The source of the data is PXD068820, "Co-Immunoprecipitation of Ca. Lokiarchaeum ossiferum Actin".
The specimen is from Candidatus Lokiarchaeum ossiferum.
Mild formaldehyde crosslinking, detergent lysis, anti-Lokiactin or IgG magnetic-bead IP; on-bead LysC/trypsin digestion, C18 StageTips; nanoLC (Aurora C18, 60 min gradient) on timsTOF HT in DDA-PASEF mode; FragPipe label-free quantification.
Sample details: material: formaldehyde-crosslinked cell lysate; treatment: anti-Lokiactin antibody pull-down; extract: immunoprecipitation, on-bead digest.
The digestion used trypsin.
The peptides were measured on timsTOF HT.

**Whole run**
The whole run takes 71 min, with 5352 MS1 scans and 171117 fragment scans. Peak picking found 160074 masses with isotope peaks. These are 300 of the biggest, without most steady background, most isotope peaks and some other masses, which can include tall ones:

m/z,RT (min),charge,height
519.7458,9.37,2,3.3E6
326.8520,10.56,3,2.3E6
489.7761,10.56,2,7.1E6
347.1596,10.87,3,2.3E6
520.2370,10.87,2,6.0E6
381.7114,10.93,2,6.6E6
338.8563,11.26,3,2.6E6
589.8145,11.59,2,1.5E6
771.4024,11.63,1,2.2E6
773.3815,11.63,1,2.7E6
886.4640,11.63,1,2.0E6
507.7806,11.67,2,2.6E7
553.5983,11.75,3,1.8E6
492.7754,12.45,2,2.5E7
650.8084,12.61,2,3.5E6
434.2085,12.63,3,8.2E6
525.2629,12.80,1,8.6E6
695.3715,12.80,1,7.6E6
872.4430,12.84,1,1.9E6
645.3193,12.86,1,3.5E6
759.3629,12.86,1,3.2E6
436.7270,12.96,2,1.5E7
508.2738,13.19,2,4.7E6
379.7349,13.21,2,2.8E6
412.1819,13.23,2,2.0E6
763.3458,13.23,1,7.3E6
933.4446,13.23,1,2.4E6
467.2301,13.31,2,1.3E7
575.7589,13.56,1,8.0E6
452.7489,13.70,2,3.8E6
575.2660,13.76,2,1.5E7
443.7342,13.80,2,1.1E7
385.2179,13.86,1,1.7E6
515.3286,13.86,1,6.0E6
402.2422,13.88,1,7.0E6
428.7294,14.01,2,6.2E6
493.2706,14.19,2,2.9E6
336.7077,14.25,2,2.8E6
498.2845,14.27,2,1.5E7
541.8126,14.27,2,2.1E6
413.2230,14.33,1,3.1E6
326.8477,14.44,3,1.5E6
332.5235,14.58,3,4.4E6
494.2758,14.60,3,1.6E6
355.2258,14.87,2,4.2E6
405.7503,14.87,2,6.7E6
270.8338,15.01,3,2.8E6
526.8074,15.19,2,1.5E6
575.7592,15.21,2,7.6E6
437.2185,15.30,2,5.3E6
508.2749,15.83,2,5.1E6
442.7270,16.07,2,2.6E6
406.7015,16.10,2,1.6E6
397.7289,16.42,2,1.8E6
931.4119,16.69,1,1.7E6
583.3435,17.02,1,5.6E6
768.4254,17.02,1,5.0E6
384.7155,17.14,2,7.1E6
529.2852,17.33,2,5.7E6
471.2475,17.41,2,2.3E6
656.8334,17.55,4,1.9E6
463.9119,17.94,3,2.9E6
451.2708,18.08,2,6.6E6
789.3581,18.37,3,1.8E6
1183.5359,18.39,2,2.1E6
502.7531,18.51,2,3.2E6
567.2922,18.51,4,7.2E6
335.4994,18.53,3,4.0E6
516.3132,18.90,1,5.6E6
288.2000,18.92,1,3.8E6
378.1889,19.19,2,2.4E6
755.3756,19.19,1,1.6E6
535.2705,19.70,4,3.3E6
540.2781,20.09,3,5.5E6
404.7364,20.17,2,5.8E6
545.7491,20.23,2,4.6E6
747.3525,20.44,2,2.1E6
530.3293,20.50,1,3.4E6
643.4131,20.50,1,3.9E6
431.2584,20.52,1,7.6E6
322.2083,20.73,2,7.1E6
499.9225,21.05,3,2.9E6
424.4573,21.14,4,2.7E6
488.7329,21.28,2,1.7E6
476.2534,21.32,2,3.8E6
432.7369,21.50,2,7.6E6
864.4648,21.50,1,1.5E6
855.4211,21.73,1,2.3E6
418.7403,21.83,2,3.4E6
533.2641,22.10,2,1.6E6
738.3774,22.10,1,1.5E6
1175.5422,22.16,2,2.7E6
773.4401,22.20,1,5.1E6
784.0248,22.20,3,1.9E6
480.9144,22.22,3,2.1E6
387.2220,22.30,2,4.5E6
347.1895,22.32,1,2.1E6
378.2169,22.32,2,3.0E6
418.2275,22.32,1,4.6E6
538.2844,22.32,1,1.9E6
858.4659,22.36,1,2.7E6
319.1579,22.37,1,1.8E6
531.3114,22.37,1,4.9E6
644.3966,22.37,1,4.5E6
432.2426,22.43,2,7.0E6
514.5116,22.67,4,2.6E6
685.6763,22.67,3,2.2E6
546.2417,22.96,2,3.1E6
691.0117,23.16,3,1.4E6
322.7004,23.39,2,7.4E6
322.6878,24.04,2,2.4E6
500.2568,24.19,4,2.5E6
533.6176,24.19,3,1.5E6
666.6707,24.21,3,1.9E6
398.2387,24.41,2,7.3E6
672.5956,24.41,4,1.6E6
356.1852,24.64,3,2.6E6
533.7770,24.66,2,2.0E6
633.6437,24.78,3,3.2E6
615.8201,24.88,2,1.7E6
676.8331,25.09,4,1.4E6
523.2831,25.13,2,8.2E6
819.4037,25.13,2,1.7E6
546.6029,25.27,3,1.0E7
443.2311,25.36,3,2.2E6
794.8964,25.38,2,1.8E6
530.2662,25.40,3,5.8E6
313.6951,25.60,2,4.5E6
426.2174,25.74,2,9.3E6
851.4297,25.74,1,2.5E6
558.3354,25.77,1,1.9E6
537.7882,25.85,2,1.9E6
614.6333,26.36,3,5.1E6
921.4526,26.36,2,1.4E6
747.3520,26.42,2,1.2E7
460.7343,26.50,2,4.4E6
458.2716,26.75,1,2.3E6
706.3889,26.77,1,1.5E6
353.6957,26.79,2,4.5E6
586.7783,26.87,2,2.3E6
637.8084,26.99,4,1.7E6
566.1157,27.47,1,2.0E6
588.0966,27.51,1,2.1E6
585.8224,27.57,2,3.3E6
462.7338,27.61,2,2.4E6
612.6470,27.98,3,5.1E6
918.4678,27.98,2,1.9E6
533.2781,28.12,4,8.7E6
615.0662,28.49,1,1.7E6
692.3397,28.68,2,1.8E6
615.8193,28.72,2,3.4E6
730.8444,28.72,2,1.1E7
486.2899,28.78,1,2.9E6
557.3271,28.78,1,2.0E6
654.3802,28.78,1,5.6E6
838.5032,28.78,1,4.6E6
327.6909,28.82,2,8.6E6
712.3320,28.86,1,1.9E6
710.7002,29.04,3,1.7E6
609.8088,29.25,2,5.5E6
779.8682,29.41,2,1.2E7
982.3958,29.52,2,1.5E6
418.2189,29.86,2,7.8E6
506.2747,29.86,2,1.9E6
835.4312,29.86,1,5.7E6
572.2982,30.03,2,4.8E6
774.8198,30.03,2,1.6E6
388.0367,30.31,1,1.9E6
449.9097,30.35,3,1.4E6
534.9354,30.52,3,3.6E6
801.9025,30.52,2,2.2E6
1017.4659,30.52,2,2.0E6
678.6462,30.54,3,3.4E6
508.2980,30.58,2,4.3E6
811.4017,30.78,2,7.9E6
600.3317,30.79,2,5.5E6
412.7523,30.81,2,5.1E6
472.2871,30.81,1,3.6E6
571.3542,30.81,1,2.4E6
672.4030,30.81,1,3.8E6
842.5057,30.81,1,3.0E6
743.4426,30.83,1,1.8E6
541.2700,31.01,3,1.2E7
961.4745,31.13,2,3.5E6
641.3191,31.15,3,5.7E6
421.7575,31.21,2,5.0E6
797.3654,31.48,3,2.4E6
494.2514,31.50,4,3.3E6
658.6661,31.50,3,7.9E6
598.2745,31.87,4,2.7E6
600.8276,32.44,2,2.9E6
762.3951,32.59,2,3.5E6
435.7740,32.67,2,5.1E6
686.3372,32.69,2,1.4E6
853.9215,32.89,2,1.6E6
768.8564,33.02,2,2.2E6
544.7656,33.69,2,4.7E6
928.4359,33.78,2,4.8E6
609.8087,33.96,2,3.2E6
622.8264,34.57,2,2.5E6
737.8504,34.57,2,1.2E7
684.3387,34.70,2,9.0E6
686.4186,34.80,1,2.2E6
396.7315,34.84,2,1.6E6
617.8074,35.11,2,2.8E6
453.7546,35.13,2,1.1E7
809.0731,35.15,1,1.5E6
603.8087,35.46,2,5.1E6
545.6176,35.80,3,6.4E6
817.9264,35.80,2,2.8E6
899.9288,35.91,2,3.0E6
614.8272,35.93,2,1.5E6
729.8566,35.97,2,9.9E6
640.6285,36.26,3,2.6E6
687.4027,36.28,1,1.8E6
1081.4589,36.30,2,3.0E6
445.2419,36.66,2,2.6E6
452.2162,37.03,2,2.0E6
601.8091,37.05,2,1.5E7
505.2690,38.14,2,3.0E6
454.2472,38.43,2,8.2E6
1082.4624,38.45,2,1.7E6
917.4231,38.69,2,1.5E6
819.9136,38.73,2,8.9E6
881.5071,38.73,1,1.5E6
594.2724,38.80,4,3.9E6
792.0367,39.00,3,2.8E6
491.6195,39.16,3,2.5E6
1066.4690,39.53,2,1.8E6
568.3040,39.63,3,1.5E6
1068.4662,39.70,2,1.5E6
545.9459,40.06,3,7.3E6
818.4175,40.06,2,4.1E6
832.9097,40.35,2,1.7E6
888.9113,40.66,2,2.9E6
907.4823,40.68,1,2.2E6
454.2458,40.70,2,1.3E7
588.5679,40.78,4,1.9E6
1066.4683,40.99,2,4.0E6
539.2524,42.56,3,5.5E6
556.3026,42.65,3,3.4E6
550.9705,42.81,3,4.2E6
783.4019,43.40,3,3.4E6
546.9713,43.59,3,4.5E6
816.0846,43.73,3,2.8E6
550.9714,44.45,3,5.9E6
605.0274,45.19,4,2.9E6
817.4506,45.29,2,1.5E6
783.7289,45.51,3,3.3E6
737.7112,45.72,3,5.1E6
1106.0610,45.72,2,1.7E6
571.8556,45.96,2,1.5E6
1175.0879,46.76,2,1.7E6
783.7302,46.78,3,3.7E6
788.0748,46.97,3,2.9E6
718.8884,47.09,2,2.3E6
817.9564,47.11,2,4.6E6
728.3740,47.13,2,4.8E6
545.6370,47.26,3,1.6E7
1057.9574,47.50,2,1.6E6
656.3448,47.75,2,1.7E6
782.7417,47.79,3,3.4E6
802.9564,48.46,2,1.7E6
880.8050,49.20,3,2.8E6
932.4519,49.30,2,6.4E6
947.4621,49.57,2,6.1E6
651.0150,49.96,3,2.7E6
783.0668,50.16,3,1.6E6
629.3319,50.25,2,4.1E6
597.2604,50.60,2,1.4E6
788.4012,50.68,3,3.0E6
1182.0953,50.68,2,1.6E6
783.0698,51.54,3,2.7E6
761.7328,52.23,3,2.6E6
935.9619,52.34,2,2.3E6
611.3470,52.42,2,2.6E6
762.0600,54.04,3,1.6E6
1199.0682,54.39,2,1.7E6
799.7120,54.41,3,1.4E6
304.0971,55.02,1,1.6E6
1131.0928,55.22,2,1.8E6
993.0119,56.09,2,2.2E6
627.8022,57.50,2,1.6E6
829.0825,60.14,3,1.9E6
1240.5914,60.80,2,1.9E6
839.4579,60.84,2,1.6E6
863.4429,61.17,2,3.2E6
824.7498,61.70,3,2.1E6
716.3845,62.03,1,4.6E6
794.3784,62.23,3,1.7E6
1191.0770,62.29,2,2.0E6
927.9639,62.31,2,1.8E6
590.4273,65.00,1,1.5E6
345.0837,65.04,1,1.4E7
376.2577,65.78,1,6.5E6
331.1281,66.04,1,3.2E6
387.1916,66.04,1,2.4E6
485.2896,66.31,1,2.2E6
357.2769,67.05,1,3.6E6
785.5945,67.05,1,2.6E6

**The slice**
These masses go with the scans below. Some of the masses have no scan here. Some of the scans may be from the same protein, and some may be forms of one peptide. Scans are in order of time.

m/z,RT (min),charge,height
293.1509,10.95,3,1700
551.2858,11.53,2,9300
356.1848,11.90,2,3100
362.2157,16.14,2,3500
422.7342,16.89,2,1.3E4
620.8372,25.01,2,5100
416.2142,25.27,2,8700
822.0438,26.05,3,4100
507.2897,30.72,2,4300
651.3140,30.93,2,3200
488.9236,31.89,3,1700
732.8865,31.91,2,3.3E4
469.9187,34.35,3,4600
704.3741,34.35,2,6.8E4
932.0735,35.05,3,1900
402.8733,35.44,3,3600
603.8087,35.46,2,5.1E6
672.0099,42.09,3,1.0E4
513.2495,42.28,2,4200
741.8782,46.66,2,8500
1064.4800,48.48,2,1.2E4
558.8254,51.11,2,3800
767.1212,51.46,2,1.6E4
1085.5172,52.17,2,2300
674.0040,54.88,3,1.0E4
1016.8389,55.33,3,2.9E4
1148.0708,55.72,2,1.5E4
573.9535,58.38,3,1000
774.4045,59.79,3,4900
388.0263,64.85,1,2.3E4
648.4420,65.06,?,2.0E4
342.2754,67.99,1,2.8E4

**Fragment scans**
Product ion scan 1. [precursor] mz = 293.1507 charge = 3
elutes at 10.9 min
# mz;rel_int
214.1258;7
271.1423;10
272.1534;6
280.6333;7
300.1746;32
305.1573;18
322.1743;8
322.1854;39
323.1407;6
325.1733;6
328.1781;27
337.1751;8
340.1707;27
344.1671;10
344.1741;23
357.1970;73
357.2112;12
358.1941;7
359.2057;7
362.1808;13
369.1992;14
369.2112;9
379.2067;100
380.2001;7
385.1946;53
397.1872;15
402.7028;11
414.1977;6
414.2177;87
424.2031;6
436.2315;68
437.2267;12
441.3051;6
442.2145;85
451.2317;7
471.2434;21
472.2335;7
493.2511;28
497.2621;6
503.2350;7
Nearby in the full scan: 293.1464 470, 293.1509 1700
Peak labels: 322.1854 -> y2 +FR; 379.2067 -> y3 +G; 436.2315 -> y4 +G; 493.2511 -> y5 +G; 214.1258 -> b2 +GR; 328.1781 -> b4 +GG; 385.1946 -> b5 +G; 442.2145 -> b6 +G; 305.1573 -> y2-NH3; 362.1808 -> y3-NH3; 424.2031 -> b6-H2O; 300.1746 -> a4; 357.1970 -> a5; 414.2177 -> a6
Match: GRGGGGGGFR
Confidence: 99%

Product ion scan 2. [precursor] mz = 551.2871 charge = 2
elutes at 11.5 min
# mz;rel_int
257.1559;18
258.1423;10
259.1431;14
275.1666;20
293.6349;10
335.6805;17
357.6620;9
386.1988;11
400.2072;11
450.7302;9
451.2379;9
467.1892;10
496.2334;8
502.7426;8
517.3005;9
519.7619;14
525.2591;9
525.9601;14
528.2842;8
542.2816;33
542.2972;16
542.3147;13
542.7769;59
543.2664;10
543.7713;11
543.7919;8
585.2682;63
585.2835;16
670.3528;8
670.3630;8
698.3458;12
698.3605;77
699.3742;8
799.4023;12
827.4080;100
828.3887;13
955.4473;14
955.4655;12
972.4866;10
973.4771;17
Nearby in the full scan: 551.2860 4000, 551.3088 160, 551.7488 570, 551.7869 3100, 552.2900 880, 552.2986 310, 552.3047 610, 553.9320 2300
Peak labels: 275.1666 -> y2 +QK; 517.3005 -> y4 +IE; 585.2682 -> b5; 698.3605 -> b6 +I; 827.4080 -> b7 +E; 955.4655 -> b8 +Q; 258.1423 -> y2-NH3; 386.1988 -> y3-H2O; 496.2334 -> b4-H2O; 670.3630 -> a6; 542.2816 -> parent-H2O^2+; 542.7769 -> parent-NH3^2+
Match: NRENAIEQK
Confidence: 95%

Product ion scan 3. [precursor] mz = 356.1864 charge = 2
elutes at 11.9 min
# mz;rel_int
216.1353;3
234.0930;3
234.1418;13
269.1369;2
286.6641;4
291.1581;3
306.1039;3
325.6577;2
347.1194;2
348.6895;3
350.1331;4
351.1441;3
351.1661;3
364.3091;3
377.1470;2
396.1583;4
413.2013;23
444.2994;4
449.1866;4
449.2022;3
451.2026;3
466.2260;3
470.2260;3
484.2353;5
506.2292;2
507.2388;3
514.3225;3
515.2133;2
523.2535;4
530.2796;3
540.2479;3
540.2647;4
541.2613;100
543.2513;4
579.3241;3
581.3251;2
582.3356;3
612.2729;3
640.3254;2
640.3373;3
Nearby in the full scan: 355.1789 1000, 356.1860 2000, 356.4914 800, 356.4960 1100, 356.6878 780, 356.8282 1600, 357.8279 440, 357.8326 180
Peak labels: 234.1418 -> y2 +SK; 484.2353 -> y4 +YS; 541.2613 -> y5 +G; 640.3254 -> y6 +V; 216.1353 -> y2-H2O; 466.2260 -> y4-H2O; 523.2535 -> y5-H2O
Match: AVGYSSK
Confidence: 95%

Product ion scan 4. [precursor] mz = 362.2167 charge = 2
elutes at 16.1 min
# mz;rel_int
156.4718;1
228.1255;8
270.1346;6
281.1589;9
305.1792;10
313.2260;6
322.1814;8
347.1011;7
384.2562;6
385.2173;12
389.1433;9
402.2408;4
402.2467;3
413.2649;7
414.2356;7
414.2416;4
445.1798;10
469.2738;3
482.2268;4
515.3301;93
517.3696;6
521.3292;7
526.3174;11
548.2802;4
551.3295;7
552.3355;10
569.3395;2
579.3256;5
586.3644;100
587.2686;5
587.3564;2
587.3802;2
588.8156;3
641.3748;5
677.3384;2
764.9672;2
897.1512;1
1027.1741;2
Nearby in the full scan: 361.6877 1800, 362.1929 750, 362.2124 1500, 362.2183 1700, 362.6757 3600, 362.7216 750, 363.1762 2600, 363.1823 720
Peak labels: 402.2467 -> y4; 515.3301 -> y5 +I; 586.3644 -> y6 +A; 322.1814 -> b3 +HAI; 385.2173 -> y4-NH3; 569.3395 -> y6-NH3
Match: HAIGGIR
Confidence: 90%

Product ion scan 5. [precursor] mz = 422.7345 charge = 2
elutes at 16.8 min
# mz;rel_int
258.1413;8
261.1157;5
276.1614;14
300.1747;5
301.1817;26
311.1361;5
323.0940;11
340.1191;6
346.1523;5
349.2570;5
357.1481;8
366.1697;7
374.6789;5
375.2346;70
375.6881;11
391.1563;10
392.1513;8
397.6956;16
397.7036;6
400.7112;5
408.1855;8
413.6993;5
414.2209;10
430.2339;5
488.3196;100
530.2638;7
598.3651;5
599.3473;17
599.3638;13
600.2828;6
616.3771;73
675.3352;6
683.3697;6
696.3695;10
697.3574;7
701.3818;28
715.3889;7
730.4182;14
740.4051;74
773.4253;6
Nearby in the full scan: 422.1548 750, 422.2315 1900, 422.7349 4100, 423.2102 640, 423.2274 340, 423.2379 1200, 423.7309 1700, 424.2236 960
Peak labels: 276.1614 -> y2 +TR; 375.2346 -> y3 +V; 488.3196 -> y4 +L; 616.3771 -> y5 +Q; 730.4182 -> y6 +N; 357.1481 -> b3 +NNQ; 598.3651 -> y5-H2O; 599.3473 -> y5-NH3; 300.1747 -> y5-NH3^2+; 340.1191 -> b3-NH3; 414.2209 -> parent-NH3^2+
Match: NNQLVTR
Confidence: 99%

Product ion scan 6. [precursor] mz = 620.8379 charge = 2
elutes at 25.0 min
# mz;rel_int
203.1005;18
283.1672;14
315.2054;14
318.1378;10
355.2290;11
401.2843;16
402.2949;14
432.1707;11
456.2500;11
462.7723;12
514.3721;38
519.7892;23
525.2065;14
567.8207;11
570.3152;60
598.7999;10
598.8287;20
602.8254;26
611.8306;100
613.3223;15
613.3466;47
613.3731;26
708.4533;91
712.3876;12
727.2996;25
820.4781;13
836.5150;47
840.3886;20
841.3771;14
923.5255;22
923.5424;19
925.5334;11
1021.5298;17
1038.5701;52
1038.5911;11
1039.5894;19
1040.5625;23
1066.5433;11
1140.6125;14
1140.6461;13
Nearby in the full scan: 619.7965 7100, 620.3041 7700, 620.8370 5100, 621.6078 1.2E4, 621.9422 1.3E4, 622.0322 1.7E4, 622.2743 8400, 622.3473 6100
Peak labels: 401.2843 -> y3 +LIR; 514.3721 -> y4 +I; 708.4533 -> y6 +GH; 836.5150 -> y7 +Q; 923.5424 -> y8 +S; 1038.5701 -> y9 +D; 519.7892 -> y9^2+; 570.3152 -> y10^2+ +T; 203.1005 -> b2 +TT; 727.2996 -> b7; 840.3886 -> b8 +I; 1066.5433 -> b10 +LI; 1021.5298 -> y9-NH3; 611.8306 -> parent-H2O^2+; 432.1707 -> int TDSQ
Match: TTDSQGHILIR
Confidence: 99%

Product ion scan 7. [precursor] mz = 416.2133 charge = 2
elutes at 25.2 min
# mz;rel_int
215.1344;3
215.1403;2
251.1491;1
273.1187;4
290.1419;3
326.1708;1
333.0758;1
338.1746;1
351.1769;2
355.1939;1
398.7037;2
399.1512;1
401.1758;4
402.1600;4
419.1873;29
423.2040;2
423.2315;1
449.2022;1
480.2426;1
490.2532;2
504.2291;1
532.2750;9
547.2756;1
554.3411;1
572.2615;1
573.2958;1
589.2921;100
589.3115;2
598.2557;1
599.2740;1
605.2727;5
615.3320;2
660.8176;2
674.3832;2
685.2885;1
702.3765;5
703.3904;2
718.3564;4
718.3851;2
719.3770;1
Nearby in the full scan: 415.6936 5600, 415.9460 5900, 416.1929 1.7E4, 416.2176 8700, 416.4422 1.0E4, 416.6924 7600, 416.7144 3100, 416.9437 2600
Peak labels: 290.1419 -> y2 +DR; 419.1873 -> y3 +E; 532.2750 -> y4 +L; 589.2921 -> y5 +G; 702.3765 -> y6 +I; 273.1187 -> y2-NH3; 401.1758 -> y3-H2O; 402.1600 -> y3-NH3; 572.2615 -> y5-NH3; 215.1403 -> a2
Match: EIGLEDR
Confidence: 99%

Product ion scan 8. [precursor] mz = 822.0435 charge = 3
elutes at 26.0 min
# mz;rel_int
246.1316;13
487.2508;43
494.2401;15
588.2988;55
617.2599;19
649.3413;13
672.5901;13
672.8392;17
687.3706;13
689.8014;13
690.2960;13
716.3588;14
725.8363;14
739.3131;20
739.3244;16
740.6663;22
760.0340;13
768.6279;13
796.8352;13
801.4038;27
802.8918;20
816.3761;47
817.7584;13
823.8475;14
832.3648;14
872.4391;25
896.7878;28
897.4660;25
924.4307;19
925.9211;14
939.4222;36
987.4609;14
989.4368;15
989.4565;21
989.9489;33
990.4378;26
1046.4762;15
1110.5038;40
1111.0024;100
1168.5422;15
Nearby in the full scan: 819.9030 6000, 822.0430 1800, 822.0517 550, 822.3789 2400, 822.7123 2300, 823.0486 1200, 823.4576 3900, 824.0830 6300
Peak labels: 487.2508 -> y4; 588.2988 -> y5 +T; 687.3706 -> y6 +V; 801.4038 -> y7 +N; 872.4391 -> y8 +A; 987.4609 -> y9 +D; 494.2401 -> y9^2+; 802.8918 -> y15^2+; 924.4307 -> y17^2+ +NE; 1110.5038 -> y20^2+ +ENE; 740.6663 -> y20^3+; 617.2599 -> b5; 689.8014 -> b12^2+; 739.3244 -> b13^2+ +V; 796.8352 -> b14^2+ +D; 832.3648 -> b15^2+ +A; 989.4368 -> b18^2+ +NVT; 823.8475 -> b15-NH3^2+; 816.3761 -> parent-NH3^3+; 1111.0024 -> y20^2+ 13C
Match: MIENENESSKTDVDANVTPQDK
Confidence: 90%

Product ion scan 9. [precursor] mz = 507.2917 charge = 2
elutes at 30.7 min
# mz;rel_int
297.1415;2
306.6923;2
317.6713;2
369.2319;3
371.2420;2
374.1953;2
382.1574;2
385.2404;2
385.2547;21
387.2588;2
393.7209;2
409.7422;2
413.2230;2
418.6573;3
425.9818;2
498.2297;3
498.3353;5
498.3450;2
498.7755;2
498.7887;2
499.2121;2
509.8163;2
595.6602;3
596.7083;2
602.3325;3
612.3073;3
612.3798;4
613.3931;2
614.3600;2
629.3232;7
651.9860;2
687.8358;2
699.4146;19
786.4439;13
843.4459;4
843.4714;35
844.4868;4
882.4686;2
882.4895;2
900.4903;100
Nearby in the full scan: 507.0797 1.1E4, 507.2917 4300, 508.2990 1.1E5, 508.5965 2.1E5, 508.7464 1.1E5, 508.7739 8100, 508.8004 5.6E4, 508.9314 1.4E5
Peak labels: 385.2547 -> y3 +PIR; 498.3353 -> y4 +L; 612.3798 -> y5 +N; 306.6923 -> y5^2+; 699.4146 -> y6 +S; 786.4439 -> y7 +S; 393.7209 -> y7^2+; 843.4714 -> y8 +G; 900.4903 -> y9 +G; 629.3232 -> b7; 882.4895 -> y9-H2O; 498.2297 -> b6-H2O; 499.2121 -> b6-NH3; 612.3073 -> b7-NH3; 498.7755 -> parent-NH3^2+
Match: IGGSSNLPIR
Confidence: 99%

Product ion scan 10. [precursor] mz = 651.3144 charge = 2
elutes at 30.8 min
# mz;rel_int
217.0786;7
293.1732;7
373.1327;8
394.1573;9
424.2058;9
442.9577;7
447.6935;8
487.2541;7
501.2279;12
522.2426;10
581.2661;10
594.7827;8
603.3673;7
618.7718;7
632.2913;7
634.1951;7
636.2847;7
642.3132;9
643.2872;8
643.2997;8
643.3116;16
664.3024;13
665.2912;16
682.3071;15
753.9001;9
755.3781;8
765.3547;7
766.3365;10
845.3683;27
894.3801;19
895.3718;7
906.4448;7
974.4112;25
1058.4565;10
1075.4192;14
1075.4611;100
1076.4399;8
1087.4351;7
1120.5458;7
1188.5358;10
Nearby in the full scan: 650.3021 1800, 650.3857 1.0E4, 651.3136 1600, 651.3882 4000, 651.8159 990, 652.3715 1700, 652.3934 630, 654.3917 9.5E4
Peak labels: 682.3071 -> y5; 845.3683 -> y6 +Y; 974.4112 -> y7 +E; 1075.4611 -> y8 +T; 1188.5358 -> y9 +I; 594.7827 -> y9^2+; 1120.5458 -> b9; 664.3024 -> y5-H2O; 487.2541 -> b8-H2O^2+; 642.3132 -> parent-H2O^2+; 373.1327 -> int QDE; 501.2279 -> int KQDE
Match: LITEYKQDEY
Confidence: 99%

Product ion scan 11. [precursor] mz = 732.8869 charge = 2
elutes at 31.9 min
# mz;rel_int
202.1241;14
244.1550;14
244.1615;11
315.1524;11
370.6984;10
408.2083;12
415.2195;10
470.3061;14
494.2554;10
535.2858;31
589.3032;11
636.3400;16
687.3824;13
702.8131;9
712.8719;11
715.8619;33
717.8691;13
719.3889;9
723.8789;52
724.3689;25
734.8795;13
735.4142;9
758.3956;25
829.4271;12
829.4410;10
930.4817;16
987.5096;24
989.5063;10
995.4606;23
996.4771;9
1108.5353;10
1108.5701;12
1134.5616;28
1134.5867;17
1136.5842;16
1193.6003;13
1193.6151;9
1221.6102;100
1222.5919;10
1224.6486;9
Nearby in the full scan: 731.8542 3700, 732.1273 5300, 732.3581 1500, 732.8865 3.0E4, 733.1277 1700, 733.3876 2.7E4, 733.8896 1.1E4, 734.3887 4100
Peak labels: 244.1615 -> y2 +PK; 535.2858 -> y5 +GFS; 636.3400 -> y6 +T; 995.4606 -> y9 +C[Carbamidomethyl]QA; 1108.5353 -> y10 +I; 470.3061 -> b4; 758.3956 -> b6 +C[Carbamidomethyl]Q; 829.4410 -> b7 +A; 415.2195 -> b7^2+; 930.4817 -> b8 +T; 987.5096 -> b9 +G; 494.2554 -> b9^2+; 1134.5616 -> b10 +F; 1221.6102 -> b11 +S; 370.6984 -> b6-H2O^2+; 1193.6003 -> a11; 723.8789 -> parent-H2O^2+; 724.3689 -> parent-NH3^2+
Match: SRLIC[Carbamidomethyl]QATGFSPK
Confidence: 99%

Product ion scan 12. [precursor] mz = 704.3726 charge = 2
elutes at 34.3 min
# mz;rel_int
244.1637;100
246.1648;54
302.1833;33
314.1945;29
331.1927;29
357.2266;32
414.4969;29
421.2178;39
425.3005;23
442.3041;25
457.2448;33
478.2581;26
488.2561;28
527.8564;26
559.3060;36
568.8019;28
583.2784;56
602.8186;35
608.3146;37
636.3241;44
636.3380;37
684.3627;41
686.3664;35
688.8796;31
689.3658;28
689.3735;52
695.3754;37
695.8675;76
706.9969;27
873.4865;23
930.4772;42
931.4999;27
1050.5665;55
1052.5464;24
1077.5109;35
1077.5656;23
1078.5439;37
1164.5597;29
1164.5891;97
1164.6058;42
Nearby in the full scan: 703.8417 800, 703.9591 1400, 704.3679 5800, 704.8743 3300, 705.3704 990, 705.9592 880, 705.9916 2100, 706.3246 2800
Relative to scan 11, this peptide measures about 57.03 Da lighter. Recurring here: scan 11's y2 and y6. Moved by the same mass: that scan's b9 to 930.4772, b11 to 1164.5891, y5 to 478.2581 (y4 here).
Peak labels: 244.1637 -> y2 +PK; 331.1927 -> y3 +S; 478.2581 -> y4 +F; 636.3380 -> y6 +TG; 1164.6058 -> y11; 357.2266 -> b3 +SRL; 930.4772 -> b9; 1077.5656 -> b10 +F; 1164.5891 -> b11 +S; 689.3658 -> y7-H2O; 684.3627 -> b6-NH3; 695.3754 -> parent-H2O^2+; 695.8675 -> parent-NH3^2+
Match: SRLICQATGFSPK
Confidence: 98%

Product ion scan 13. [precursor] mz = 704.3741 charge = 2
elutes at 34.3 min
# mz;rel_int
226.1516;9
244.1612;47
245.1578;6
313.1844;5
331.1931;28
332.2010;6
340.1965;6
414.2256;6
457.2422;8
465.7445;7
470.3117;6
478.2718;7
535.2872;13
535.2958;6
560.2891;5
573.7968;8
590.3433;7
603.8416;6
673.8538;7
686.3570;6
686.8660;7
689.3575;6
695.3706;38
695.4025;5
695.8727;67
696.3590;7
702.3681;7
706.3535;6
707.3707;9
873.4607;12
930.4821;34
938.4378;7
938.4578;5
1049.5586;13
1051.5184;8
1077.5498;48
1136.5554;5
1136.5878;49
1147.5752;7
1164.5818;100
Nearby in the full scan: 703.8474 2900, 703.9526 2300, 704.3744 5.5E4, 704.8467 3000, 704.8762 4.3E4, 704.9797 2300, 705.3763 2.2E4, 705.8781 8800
Same precursor as scan 12 and at about the same time. The peaks in common include scan 12's b9, b10, b11 and y3.
Peak labels: 331.1931 -> y3 +SPK; 535.2872 -> y5 +GF; 707.3707 -> y7 +AT; 938.4378 -> y9 +CQ; 1051.5184 -> y10 +I; 470.3117 -> b4; 873.4607 -> b8; 930.4821 -> b9 +G; 465.7445 -> b9^2+; 1077.5498 -> b10 +F; 1164.5818 -> b11 +S; 313.1844 -> y3-H2O; 689.3575 -> y7-H2O; 340.1965 -> b3-NH3; 1049.5586 -> a10; 1136.5878 -> a11; 695.3706 -> parent-H2O^2+
Match: SRLICQATGFSPK
Confidence: 99%

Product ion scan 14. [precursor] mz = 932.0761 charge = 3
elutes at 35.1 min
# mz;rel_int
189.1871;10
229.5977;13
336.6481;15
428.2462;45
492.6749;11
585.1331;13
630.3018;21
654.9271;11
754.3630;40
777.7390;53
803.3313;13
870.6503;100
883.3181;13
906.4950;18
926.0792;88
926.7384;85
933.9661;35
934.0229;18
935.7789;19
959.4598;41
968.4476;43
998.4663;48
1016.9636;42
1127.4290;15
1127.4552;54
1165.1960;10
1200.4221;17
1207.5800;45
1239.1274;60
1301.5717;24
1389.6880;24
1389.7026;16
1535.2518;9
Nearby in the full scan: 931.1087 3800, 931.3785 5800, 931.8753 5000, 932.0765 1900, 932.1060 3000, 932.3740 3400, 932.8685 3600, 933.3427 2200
Peak labels: 803.3313 -> y14^2+; 1127.4290 -> y20^2+; 428.2462 -> b4; 959.4598 -> b9
Match: ELGKIDSESTESIHADDEGMQEMDK
Confidence: 60%

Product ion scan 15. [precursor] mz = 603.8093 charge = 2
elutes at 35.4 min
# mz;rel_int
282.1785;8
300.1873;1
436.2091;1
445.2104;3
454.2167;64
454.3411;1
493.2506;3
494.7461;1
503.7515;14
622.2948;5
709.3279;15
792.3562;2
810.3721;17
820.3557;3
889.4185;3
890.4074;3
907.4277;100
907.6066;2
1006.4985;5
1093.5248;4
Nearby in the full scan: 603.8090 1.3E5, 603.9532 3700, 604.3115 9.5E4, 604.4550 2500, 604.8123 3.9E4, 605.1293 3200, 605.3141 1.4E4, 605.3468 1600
Peak labels: 493.2506 -> y3 +W[Trp->Kynurenin]QR; 622.2948 -> y4 +E; 709.3279 -> y5 +S; 810.3721 -> y6 +T; 907.4277 -> y7 +P; 454.2167 -> y7^2+; 1006.4985 -> y8 +V; 503.7515 -> y8^2+; 1093.5248 -> y9 +S; 300.1873 -> b3 +LSV; 792.3562 -> y6-H2O; 889.4185 -> y7-H2O; 890.4074 -> y7-NH3; 445.2104 -> y7-H2O^2+; 494.7461 -> y8-H2O^2+; 282.1785 -> b3-H2O
Match: LSVPTSEW[Trp->Kynurenin]QR
Confidence: 85%

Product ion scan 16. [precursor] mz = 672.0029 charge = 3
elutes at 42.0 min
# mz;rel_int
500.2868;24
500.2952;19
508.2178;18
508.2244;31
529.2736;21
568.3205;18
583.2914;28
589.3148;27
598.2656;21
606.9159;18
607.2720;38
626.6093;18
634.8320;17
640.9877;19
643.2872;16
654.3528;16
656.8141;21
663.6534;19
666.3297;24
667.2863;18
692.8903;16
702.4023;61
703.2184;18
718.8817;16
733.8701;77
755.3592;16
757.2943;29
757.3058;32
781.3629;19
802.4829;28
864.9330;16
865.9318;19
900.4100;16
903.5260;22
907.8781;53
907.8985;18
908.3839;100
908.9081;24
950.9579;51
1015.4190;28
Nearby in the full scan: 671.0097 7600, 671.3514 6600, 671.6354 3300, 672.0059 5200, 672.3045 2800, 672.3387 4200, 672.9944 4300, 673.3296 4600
Peak labels: 589.3148 -> y5; 702.4023 -> y6 +L; 500.2868 -> y9^2+ +PTV; 864.9330 -> y15^2+; 950.9579 -> y17^2+ +GD; 900.4100 -> b8; 1015.4190 -> b9 +D; 508.2178 -> b9^2+; 607.2720 -> b11^2+ +PT; 656.8141 -> b12^2+ +V; 598.2656 -> b11-H2O^2+; 666.3297 -> parent-NH3^3+
Match: LGDDVERDDPTVLELEAK
Confidence: 90%

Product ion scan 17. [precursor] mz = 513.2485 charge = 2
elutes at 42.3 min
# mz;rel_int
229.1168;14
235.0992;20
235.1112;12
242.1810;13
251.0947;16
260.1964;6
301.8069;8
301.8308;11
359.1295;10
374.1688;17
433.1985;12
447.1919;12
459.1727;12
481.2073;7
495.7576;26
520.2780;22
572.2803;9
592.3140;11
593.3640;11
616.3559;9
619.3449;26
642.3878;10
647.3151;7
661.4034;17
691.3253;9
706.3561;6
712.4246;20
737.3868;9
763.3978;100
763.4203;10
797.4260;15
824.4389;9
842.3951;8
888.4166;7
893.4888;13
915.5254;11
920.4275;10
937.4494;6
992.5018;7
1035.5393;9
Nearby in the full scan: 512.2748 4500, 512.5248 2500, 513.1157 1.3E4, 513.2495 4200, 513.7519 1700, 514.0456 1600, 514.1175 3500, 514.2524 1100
Peak labels: 260.1964 -> y2 +LK; 520.2780 -> y4 +EM; 619.3449 -> y5 +V; 763.3978 -> y7 +GS; 235.1112 -> a2; 447.1919 -> int SVEM
Match: DFGSVEMLK
Confidence: 80%

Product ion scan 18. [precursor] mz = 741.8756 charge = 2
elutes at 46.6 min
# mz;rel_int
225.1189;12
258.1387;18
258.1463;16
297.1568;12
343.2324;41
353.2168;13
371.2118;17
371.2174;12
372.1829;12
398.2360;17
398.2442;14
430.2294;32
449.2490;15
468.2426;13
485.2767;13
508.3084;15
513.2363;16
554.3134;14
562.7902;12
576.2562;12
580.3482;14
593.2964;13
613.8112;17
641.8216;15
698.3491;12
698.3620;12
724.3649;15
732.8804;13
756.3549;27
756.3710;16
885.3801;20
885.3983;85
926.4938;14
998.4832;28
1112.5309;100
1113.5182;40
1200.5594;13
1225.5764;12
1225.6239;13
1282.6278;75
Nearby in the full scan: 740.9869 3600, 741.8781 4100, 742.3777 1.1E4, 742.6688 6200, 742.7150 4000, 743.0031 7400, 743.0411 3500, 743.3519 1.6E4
Peak labels: 430.2294 -> y4; 593.2964 -> y5 +Y; 756.3549 -> y6 +Y; 885.3983 -> y7 +E; 998.4832 -> y8 +I; 1112.5309 -> y9 +N; 1225.6239 -> y10 +L; 1282.6278 -> y11 +G; 641.8216 -> y11^2+; 698.3620 -> y12^2+ +L; 258.1463 -> b3 +SLG; 485.2767 -> b5 +LN; 576.2562 -> y5-NH3; 353.2168 -> b4-H2O; 468.2426 -> b5-NH3; 580.3482 -> b6-H2O; 732.8804 -> parent-H2O^2+
Match: SLGLNIEYYGPEK
Confidence: 99%

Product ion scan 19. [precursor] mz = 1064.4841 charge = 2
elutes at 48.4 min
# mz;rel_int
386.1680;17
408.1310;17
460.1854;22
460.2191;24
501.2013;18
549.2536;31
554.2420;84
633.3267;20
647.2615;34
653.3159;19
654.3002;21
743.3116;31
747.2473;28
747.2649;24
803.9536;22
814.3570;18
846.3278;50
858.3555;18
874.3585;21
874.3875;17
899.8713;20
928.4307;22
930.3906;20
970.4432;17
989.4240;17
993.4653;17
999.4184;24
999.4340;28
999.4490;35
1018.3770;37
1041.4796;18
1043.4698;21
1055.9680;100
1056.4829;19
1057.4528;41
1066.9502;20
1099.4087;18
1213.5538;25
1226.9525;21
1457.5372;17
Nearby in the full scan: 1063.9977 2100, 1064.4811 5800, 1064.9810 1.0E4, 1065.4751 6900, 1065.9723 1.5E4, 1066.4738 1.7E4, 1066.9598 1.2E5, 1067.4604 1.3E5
Peak labels: 554.2420 -> y4; 653.3159 -> y5 +V; 970.4432 -> y16^2+; 647.2615 -> b6; 874.3875 -> b8 +LN; 501.2013 -> b5-NH3; 743.3116 -> b7-NH3; 1055.9680 -> parent-NH3^2+
Match: TSQNSELNNMQDLVEDYK
Confidence: 90%

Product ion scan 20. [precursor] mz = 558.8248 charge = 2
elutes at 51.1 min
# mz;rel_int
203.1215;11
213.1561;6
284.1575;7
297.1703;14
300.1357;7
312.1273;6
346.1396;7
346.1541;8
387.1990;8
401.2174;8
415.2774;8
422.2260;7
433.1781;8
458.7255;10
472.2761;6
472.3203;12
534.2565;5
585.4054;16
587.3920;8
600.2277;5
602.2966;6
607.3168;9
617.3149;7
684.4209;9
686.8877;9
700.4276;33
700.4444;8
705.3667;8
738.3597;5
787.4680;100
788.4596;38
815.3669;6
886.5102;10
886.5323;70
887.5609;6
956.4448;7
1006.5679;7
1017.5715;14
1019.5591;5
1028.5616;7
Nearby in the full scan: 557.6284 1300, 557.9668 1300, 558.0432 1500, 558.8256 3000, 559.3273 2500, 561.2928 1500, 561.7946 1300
Peak labels: 472.3203 -> y4; 585.4054 -> y5 +L; 700.4276 -> y6 +D; 787.4680 -> y7 +S; 886.5323 -> y8 +V; 1017.5715 -> y9 +M; 203.1215 -> a2
Match: VMVSDLIAIR
Confidence: 99%

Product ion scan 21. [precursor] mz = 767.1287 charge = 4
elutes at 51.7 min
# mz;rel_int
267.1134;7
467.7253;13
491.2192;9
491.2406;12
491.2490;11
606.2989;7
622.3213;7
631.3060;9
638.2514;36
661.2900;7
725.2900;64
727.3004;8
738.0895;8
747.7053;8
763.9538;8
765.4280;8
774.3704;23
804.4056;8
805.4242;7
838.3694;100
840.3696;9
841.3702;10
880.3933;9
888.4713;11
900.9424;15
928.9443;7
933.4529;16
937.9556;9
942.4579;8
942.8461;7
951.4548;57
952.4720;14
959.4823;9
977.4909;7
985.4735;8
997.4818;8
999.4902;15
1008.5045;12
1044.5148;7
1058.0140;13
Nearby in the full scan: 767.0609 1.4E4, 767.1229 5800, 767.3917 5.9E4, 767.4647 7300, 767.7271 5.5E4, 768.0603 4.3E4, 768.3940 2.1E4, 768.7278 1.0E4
Peak labels: 491.2192 -> y4; 638.2514 -> y5 +M[Oxidation]; 725.2900 -> y6 +S; 838.3694 -> y7 +L; 951.4548 -> y8 +I; 491.2490 -> b4; 804.4056 -> b7 +AEI; 661.2900 -> y6-CH4SO; 774.3704 -> y7-CH4SO; 933.4529 -> y8-H2O; 942.4579 -> b17-NH3^2+
Match: VLYDAEISQIHQSVTDTNVILSM[Oxidation]DNSR with an M+1 precursor
Confidence: 40%
Not ruled out: VLYDAEISQIHQ[Deamidated]SVTDTNVILSM[Oxidation]DNSR [20%]; VLYDAEISQ[Deamidated]IHQSVTDTNVILSM[Oxidation]DNSR [15%]; VLYDAEISQIHQSVTDTN[Deamidated]VILSM[Oxidation]DNSR [10%]

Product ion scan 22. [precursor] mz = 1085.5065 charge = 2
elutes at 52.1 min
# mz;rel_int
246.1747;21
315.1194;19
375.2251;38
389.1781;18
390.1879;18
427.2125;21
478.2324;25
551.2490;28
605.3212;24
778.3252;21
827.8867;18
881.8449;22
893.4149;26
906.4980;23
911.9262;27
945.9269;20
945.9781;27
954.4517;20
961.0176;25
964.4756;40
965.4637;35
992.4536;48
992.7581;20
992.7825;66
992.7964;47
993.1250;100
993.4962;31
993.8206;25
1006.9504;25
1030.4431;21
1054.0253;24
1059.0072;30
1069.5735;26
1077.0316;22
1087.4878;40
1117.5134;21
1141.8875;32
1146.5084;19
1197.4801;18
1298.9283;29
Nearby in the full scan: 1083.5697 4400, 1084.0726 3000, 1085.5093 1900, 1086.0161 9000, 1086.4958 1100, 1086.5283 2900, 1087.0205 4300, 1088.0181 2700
Peak labels: 375.2251 -> y3 +EVK; 1146.5084 -> b10
Match: C[Carbamidomethyl]LN[Deamidated]C[Carbamidomethyl]GAEQIVFGC[Carbamidomethyl]ATIEVK
Confidence: 20%
Not ruled out: C[Carbamidomethyl]LNC[Carbamidomethyl]GAEQIVFGC[Carbamidomethyl]ATIEVK with an M+1 precursor [10%]; C[Carbamidomethyl]LNC[Carbamidomethyl]GAEQ[Deamidated]IVFGC[Carbamidomethyl]ATIEVK [5%]
Deamidation and a 13C precursor both add about 1 Da.

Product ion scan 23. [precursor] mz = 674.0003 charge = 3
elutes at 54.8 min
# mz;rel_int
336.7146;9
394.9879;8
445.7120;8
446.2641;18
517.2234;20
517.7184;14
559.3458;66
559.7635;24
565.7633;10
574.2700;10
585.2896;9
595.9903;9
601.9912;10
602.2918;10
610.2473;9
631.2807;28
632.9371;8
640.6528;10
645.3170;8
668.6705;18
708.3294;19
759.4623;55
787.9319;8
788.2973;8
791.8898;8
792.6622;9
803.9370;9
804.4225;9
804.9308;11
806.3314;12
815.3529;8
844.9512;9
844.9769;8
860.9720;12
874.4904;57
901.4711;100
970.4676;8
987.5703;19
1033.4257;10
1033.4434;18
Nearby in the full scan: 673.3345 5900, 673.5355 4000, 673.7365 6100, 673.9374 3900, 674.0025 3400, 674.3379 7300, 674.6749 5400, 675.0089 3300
Peak labels: 446.2641 -> y4; 559.3458 -> y5 +I; 336.7146 -> y6^2+ +I; 759.4623 -> y7 +S; 874.4904 -> y8 +D; 987.5703 -> y9 +L; 901.4711 -> y16^2+; 1033.4434 -> b9; 517.2234 -> b9^2+; 631.2807 -> b11^2+ +LD; 788.2973 -> b7-NH3
Match: SMDNSRNLDLDSIIAEVK
Confidence: 90%

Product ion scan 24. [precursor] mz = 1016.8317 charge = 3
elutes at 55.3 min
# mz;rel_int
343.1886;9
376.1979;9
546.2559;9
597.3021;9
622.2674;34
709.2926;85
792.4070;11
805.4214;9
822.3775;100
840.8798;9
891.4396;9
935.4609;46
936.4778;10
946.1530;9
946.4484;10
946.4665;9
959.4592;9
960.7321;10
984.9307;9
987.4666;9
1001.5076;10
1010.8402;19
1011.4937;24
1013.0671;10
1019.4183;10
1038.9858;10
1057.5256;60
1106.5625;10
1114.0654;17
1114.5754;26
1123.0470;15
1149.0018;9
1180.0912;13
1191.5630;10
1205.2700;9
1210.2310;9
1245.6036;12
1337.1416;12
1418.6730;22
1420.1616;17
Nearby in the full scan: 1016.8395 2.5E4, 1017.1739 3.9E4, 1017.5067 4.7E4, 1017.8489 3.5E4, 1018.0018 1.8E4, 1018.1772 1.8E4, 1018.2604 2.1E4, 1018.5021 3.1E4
Peak labels: 376.1979 -> y3 +NSR; 622.2674 -> y5 +MD; 709.2926 -> y6 +S; 822.3775 -> y7 +L; 935.4609 -> y8 +I; 1123.0470 -> y20^2+; 1418.6730 -> y25^2+; 891.4396 -> b8; 792.4070 -> b14^2+; 1057.5256 -> b19^2+; 1114.0654 -> b20^2+ +I; 1114.5754 -> b10-H2O; 1010.8402 -> parent-H2O^3+
Match: VLYDAEISQIHQSVTDTNVILSMDNSR
Confidence: 90%

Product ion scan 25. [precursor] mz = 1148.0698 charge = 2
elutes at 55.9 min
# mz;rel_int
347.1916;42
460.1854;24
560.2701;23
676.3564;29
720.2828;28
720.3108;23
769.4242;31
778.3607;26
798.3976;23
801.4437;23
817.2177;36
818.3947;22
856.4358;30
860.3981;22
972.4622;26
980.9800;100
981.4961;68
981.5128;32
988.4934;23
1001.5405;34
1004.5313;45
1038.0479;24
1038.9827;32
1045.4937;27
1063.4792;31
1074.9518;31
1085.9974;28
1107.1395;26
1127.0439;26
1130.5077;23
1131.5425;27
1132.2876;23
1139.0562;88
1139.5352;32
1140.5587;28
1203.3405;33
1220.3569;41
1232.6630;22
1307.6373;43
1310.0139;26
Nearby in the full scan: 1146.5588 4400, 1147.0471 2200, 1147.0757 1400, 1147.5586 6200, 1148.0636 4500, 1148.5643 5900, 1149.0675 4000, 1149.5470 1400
Peak labels: 347.1916 -> y3 +AEK; 676.3564 -> y6 +DTI; 1004.5313 -> y9 +SLQ; 720.3108 -> b7; 460.1854 -> b5-H2O
Match: SAMSTEIENVNLSLQDTIAEK with an M+2 precursor
Confidence: 40%
Not ruled out: SAMSTEIEN[Deamidated]VNLSLQDTIAEK with an M+1 precursor [15%]
Deamidation and a 13C precursor both add about 1 Da.

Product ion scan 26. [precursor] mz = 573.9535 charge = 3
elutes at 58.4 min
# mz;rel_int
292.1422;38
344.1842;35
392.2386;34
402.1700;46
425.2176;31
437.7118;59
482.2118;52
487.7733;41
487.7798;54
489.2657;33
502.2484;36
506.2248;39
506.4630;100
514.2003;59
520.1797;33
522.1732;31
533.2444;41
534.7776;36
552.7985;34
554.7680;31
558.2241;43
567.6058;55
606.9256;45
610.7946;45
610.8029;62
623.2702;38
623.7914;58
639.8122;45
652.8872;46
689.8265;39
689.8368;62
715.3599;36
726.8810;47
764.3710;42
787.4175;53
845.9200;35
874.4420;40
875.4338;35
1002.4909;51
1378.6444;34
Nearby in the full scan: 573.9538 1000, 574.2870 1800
Peak labels: 1002.4909 -> y8; 610.8029 -> y10^2+ +FA; 1378.6444 -> y12 +TG; 689.8368 -> y12^2+; 764.3710 -> b14-H2O^2+
Match: EVITGFAESMLMHVR
Confidence: 60%

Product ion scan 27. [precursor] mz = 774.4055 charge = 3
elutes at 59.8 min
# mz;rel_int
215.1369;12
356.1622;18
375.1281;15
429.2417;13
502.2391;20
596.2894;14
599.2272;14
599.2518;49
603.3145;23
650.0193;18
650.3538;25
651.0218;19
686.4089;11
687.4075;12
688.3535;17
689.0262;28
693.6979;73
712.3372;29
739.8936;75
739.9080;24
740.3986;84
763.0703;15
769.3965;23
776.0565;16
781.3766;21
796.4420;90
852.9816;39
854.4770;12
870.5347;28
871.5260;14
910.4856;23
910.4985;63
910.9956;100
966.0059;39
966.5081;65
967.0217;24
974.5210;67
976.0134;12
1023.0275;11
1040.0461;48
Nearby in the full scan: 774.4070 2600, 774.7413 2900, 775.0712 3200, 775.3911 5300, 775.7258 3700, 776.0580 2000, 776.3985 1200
Peak labels: 686.4089 -> y6; 870.5347 -> y8 +LA; 739.8936 -> y13^2+; 796.4420 -> y14^2+ +I; 852.9816 -> y15^2+ +L; 910.4985 -> y16^2+ +D; 974.5210 -> y17^2+ +Q; 650.0193 -> y17^3+; 1040.0461 -> y18^2+ +M; 693.6979 -> y18^3+; 502.2391 -> b4; 966.0059 -> y17-NH3^2+; 356.1622 -> b3-H2O; 599.2518 -> b5-H2O; 712.3372 -> b6-H2O; 215.1369 -> a2; 650.3538 -> y17^3+ 13C; 740.3986 -> y13^2+ 13C; 910.9956 -> y16^2+ 13C; 966.5081 -> y17-NH3^2+ 13C
Match: ELMQDLIDQDHILAPITVEK
Confidence: 90%

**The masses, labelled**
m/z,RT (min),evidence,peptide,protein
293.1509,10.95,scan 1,GRGGGGGGFR,"KRT2 of Homo sapiens (or a close relative), a contaminant"
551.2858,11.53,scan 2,NRENAIEQK,Chromosome partition protein Smc (A0ABY6HUP1)
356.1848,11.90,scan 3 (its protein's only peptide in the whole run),AVGYSSK,Peptidase C39-like domain-containing protein (A0ABY6HMT6) (rests on one peptide)
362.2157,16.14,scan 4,HAIGGIR,D-amino acid dehydrogenase (A0ABY6HYB0)
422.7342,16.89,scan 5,NNQLVTR,Vitamin B12 import ATP-binding protein BtuD (A0ABY6HM24)
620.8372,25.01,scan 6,TTDSQGHILIR,Carboxypeptidase regulatory-like domain-containing protein (A0ABY6HX02)
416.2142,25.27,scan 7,EIGLEDR,Vitamin B12 import ATP-binding protein BtuD (A0ABY6HM24)
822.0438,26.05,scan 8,MIENENESSKTDVDANVTPQDK,Vitamin B12 import ATP-binding protein BtuD (A0ABY6HM24)
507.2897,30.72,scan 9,IGGSSNLPIR,Carboxypeptidase regulatory-like domain-containing protein (A0ABY6HX02)
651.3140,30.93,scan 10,LITEYKQDEY,Tubulin-like protein CetZ (A0ABY6HX27)
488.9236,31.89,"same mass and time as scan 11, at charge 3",SRLIC[Carbamidomethyl]QATGFSPK,-
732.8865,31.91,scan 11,SRLIC[Carbamidomethyl]QATGFSPK,-
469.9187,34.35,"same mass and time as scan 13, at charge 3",SRLICQATGFSPK,-
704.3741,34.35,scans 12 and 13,SRLICQATGFSPK,-
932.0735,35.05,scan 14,ELGKIDSESTESIHADDEGMQEMDK (uncertain),"Vitamin B12 import ATP-binding protein BtuD (A0ABY6HM24), if the peptide is right"
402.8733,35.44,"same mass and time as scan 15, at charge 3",LSVPTSEW[Trp->Kynurenin]QR,-
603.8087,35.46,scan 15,LSVPTSEW[Trp->Kynurenin]QR,-
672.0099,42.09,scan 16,LGDDVERDDPTVLELEAK,Aromatic amino acid beta-eliminating lyase/threonine aldolase domain-containing protein (A0ABY6HXV7)
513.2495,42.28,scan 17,DFGSVEMLK (uncertain),"D-amino acid dehydrogenase (A0ABY6HYB0), if the peptide is right"
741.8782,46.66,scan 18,SLGLNIEYYGPEK,D-amino acid dehydrogenase (A0ABY6HYB0)
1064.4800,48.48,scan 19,TSQNSELNNMQDLVEDYK,"KRT2 of Homo sapiens (or a close relative), a contaminant"
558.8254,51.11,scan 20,VMVSDLIAIR,Chromosome partition protein Smc (A0ABY6HUP1)
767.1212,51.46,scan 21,VLYDAEISQIHQSVTDTNVILSM[Oxidation]DNSR with an M+1 precursor (modification uncertain),"KRT2 of Homo sapiens (or a close relative), a contaminant"
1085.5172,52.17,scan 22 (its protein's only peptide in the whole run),C[Carbamidomethyl]LN[Deamidated]C[Carbamidomethyl]GAEQIVFGC[Carbamidomethyl]ATIEVK (only a guess),"rps27e, if the peptide is right (rests on one peptide)"
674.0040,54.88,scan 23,SMDNSRNLDLDSIIAEVK,"KRT2 of Homo sapiens (or a close relative), a contaminant"
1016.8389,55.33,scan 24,VLYDAEISQIHQSVTDTNVILSMDNSR,"KRT2 of Homo sapiens (or a close relative), a contaminant"
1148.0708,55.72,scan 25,SAMSTEIENVNLSLQDTIAEK with an M+2 precursor (only a guess),"Chromosome partition protein Smc (A0ABY6HUP1), if the peptide is right"
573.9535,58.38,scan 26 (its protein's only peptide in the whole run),EVITGFAESMLMHVR (uncertain),"MaoC-like domain-containing protein (A0ABY6HUY0), if the peptide is right (rests on one peptide)"
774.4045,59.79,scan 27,ELMQDLIDQDHILAPITVEK,Tubulin-like protein CetZ (A0ABY6HX27)
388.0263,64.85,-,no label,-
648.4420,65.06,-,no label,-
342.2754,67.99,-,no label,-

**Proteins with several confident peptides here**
- Scans 1, 19, 21, 23 and 24: 4 peptides of Keratin, type II cytoskeletal 2 epidermal (KRT2, P35908, Homo sapiens), a common contaminant. These scans cover residues 11-20, 248-265 and 315-353 of its 639 residues.
- Scans 2 and 20: 2 peptides of Chromosome partition protein Smc (NEF87_003522, A0ABY6HUP1). These scans cover residues 23-32 and 89-97 of its 534 residues. Scan 25 may belong here too.
- Scans 4 and 18: 2 peptides of D-amino acid dehydrogenase (NEF87_004804, A0ABY6HYB0). These scans cover residues 45-51 and 110-122 of its 388 residues. Scan 17 may belong here too.
- Scans 5, 7 and 8: 3 peptides of Vitamin B12 import ATP-binding protein BtuD (NEF87_000850, A0ABY6HM24). These scans cover residues 1-22, 159-165 and 331-337 of its 363 residues. Scan 14 may belong here too.
- Scans 6 and 9: 2 peptides of Carboxypeptidase regulatory-like domain-containing protein (NEF87_003374, A0ABY6HX02). These scans cover residues 272-281 and 512-522 of its 589 residues.
- Scans 10 and 27: 2 peptides of Tubulin-like protein CetZ (NEF87_004370, A0ABY6HX27). These scans cover residues 286-305 and 414-423 of its 423 residues.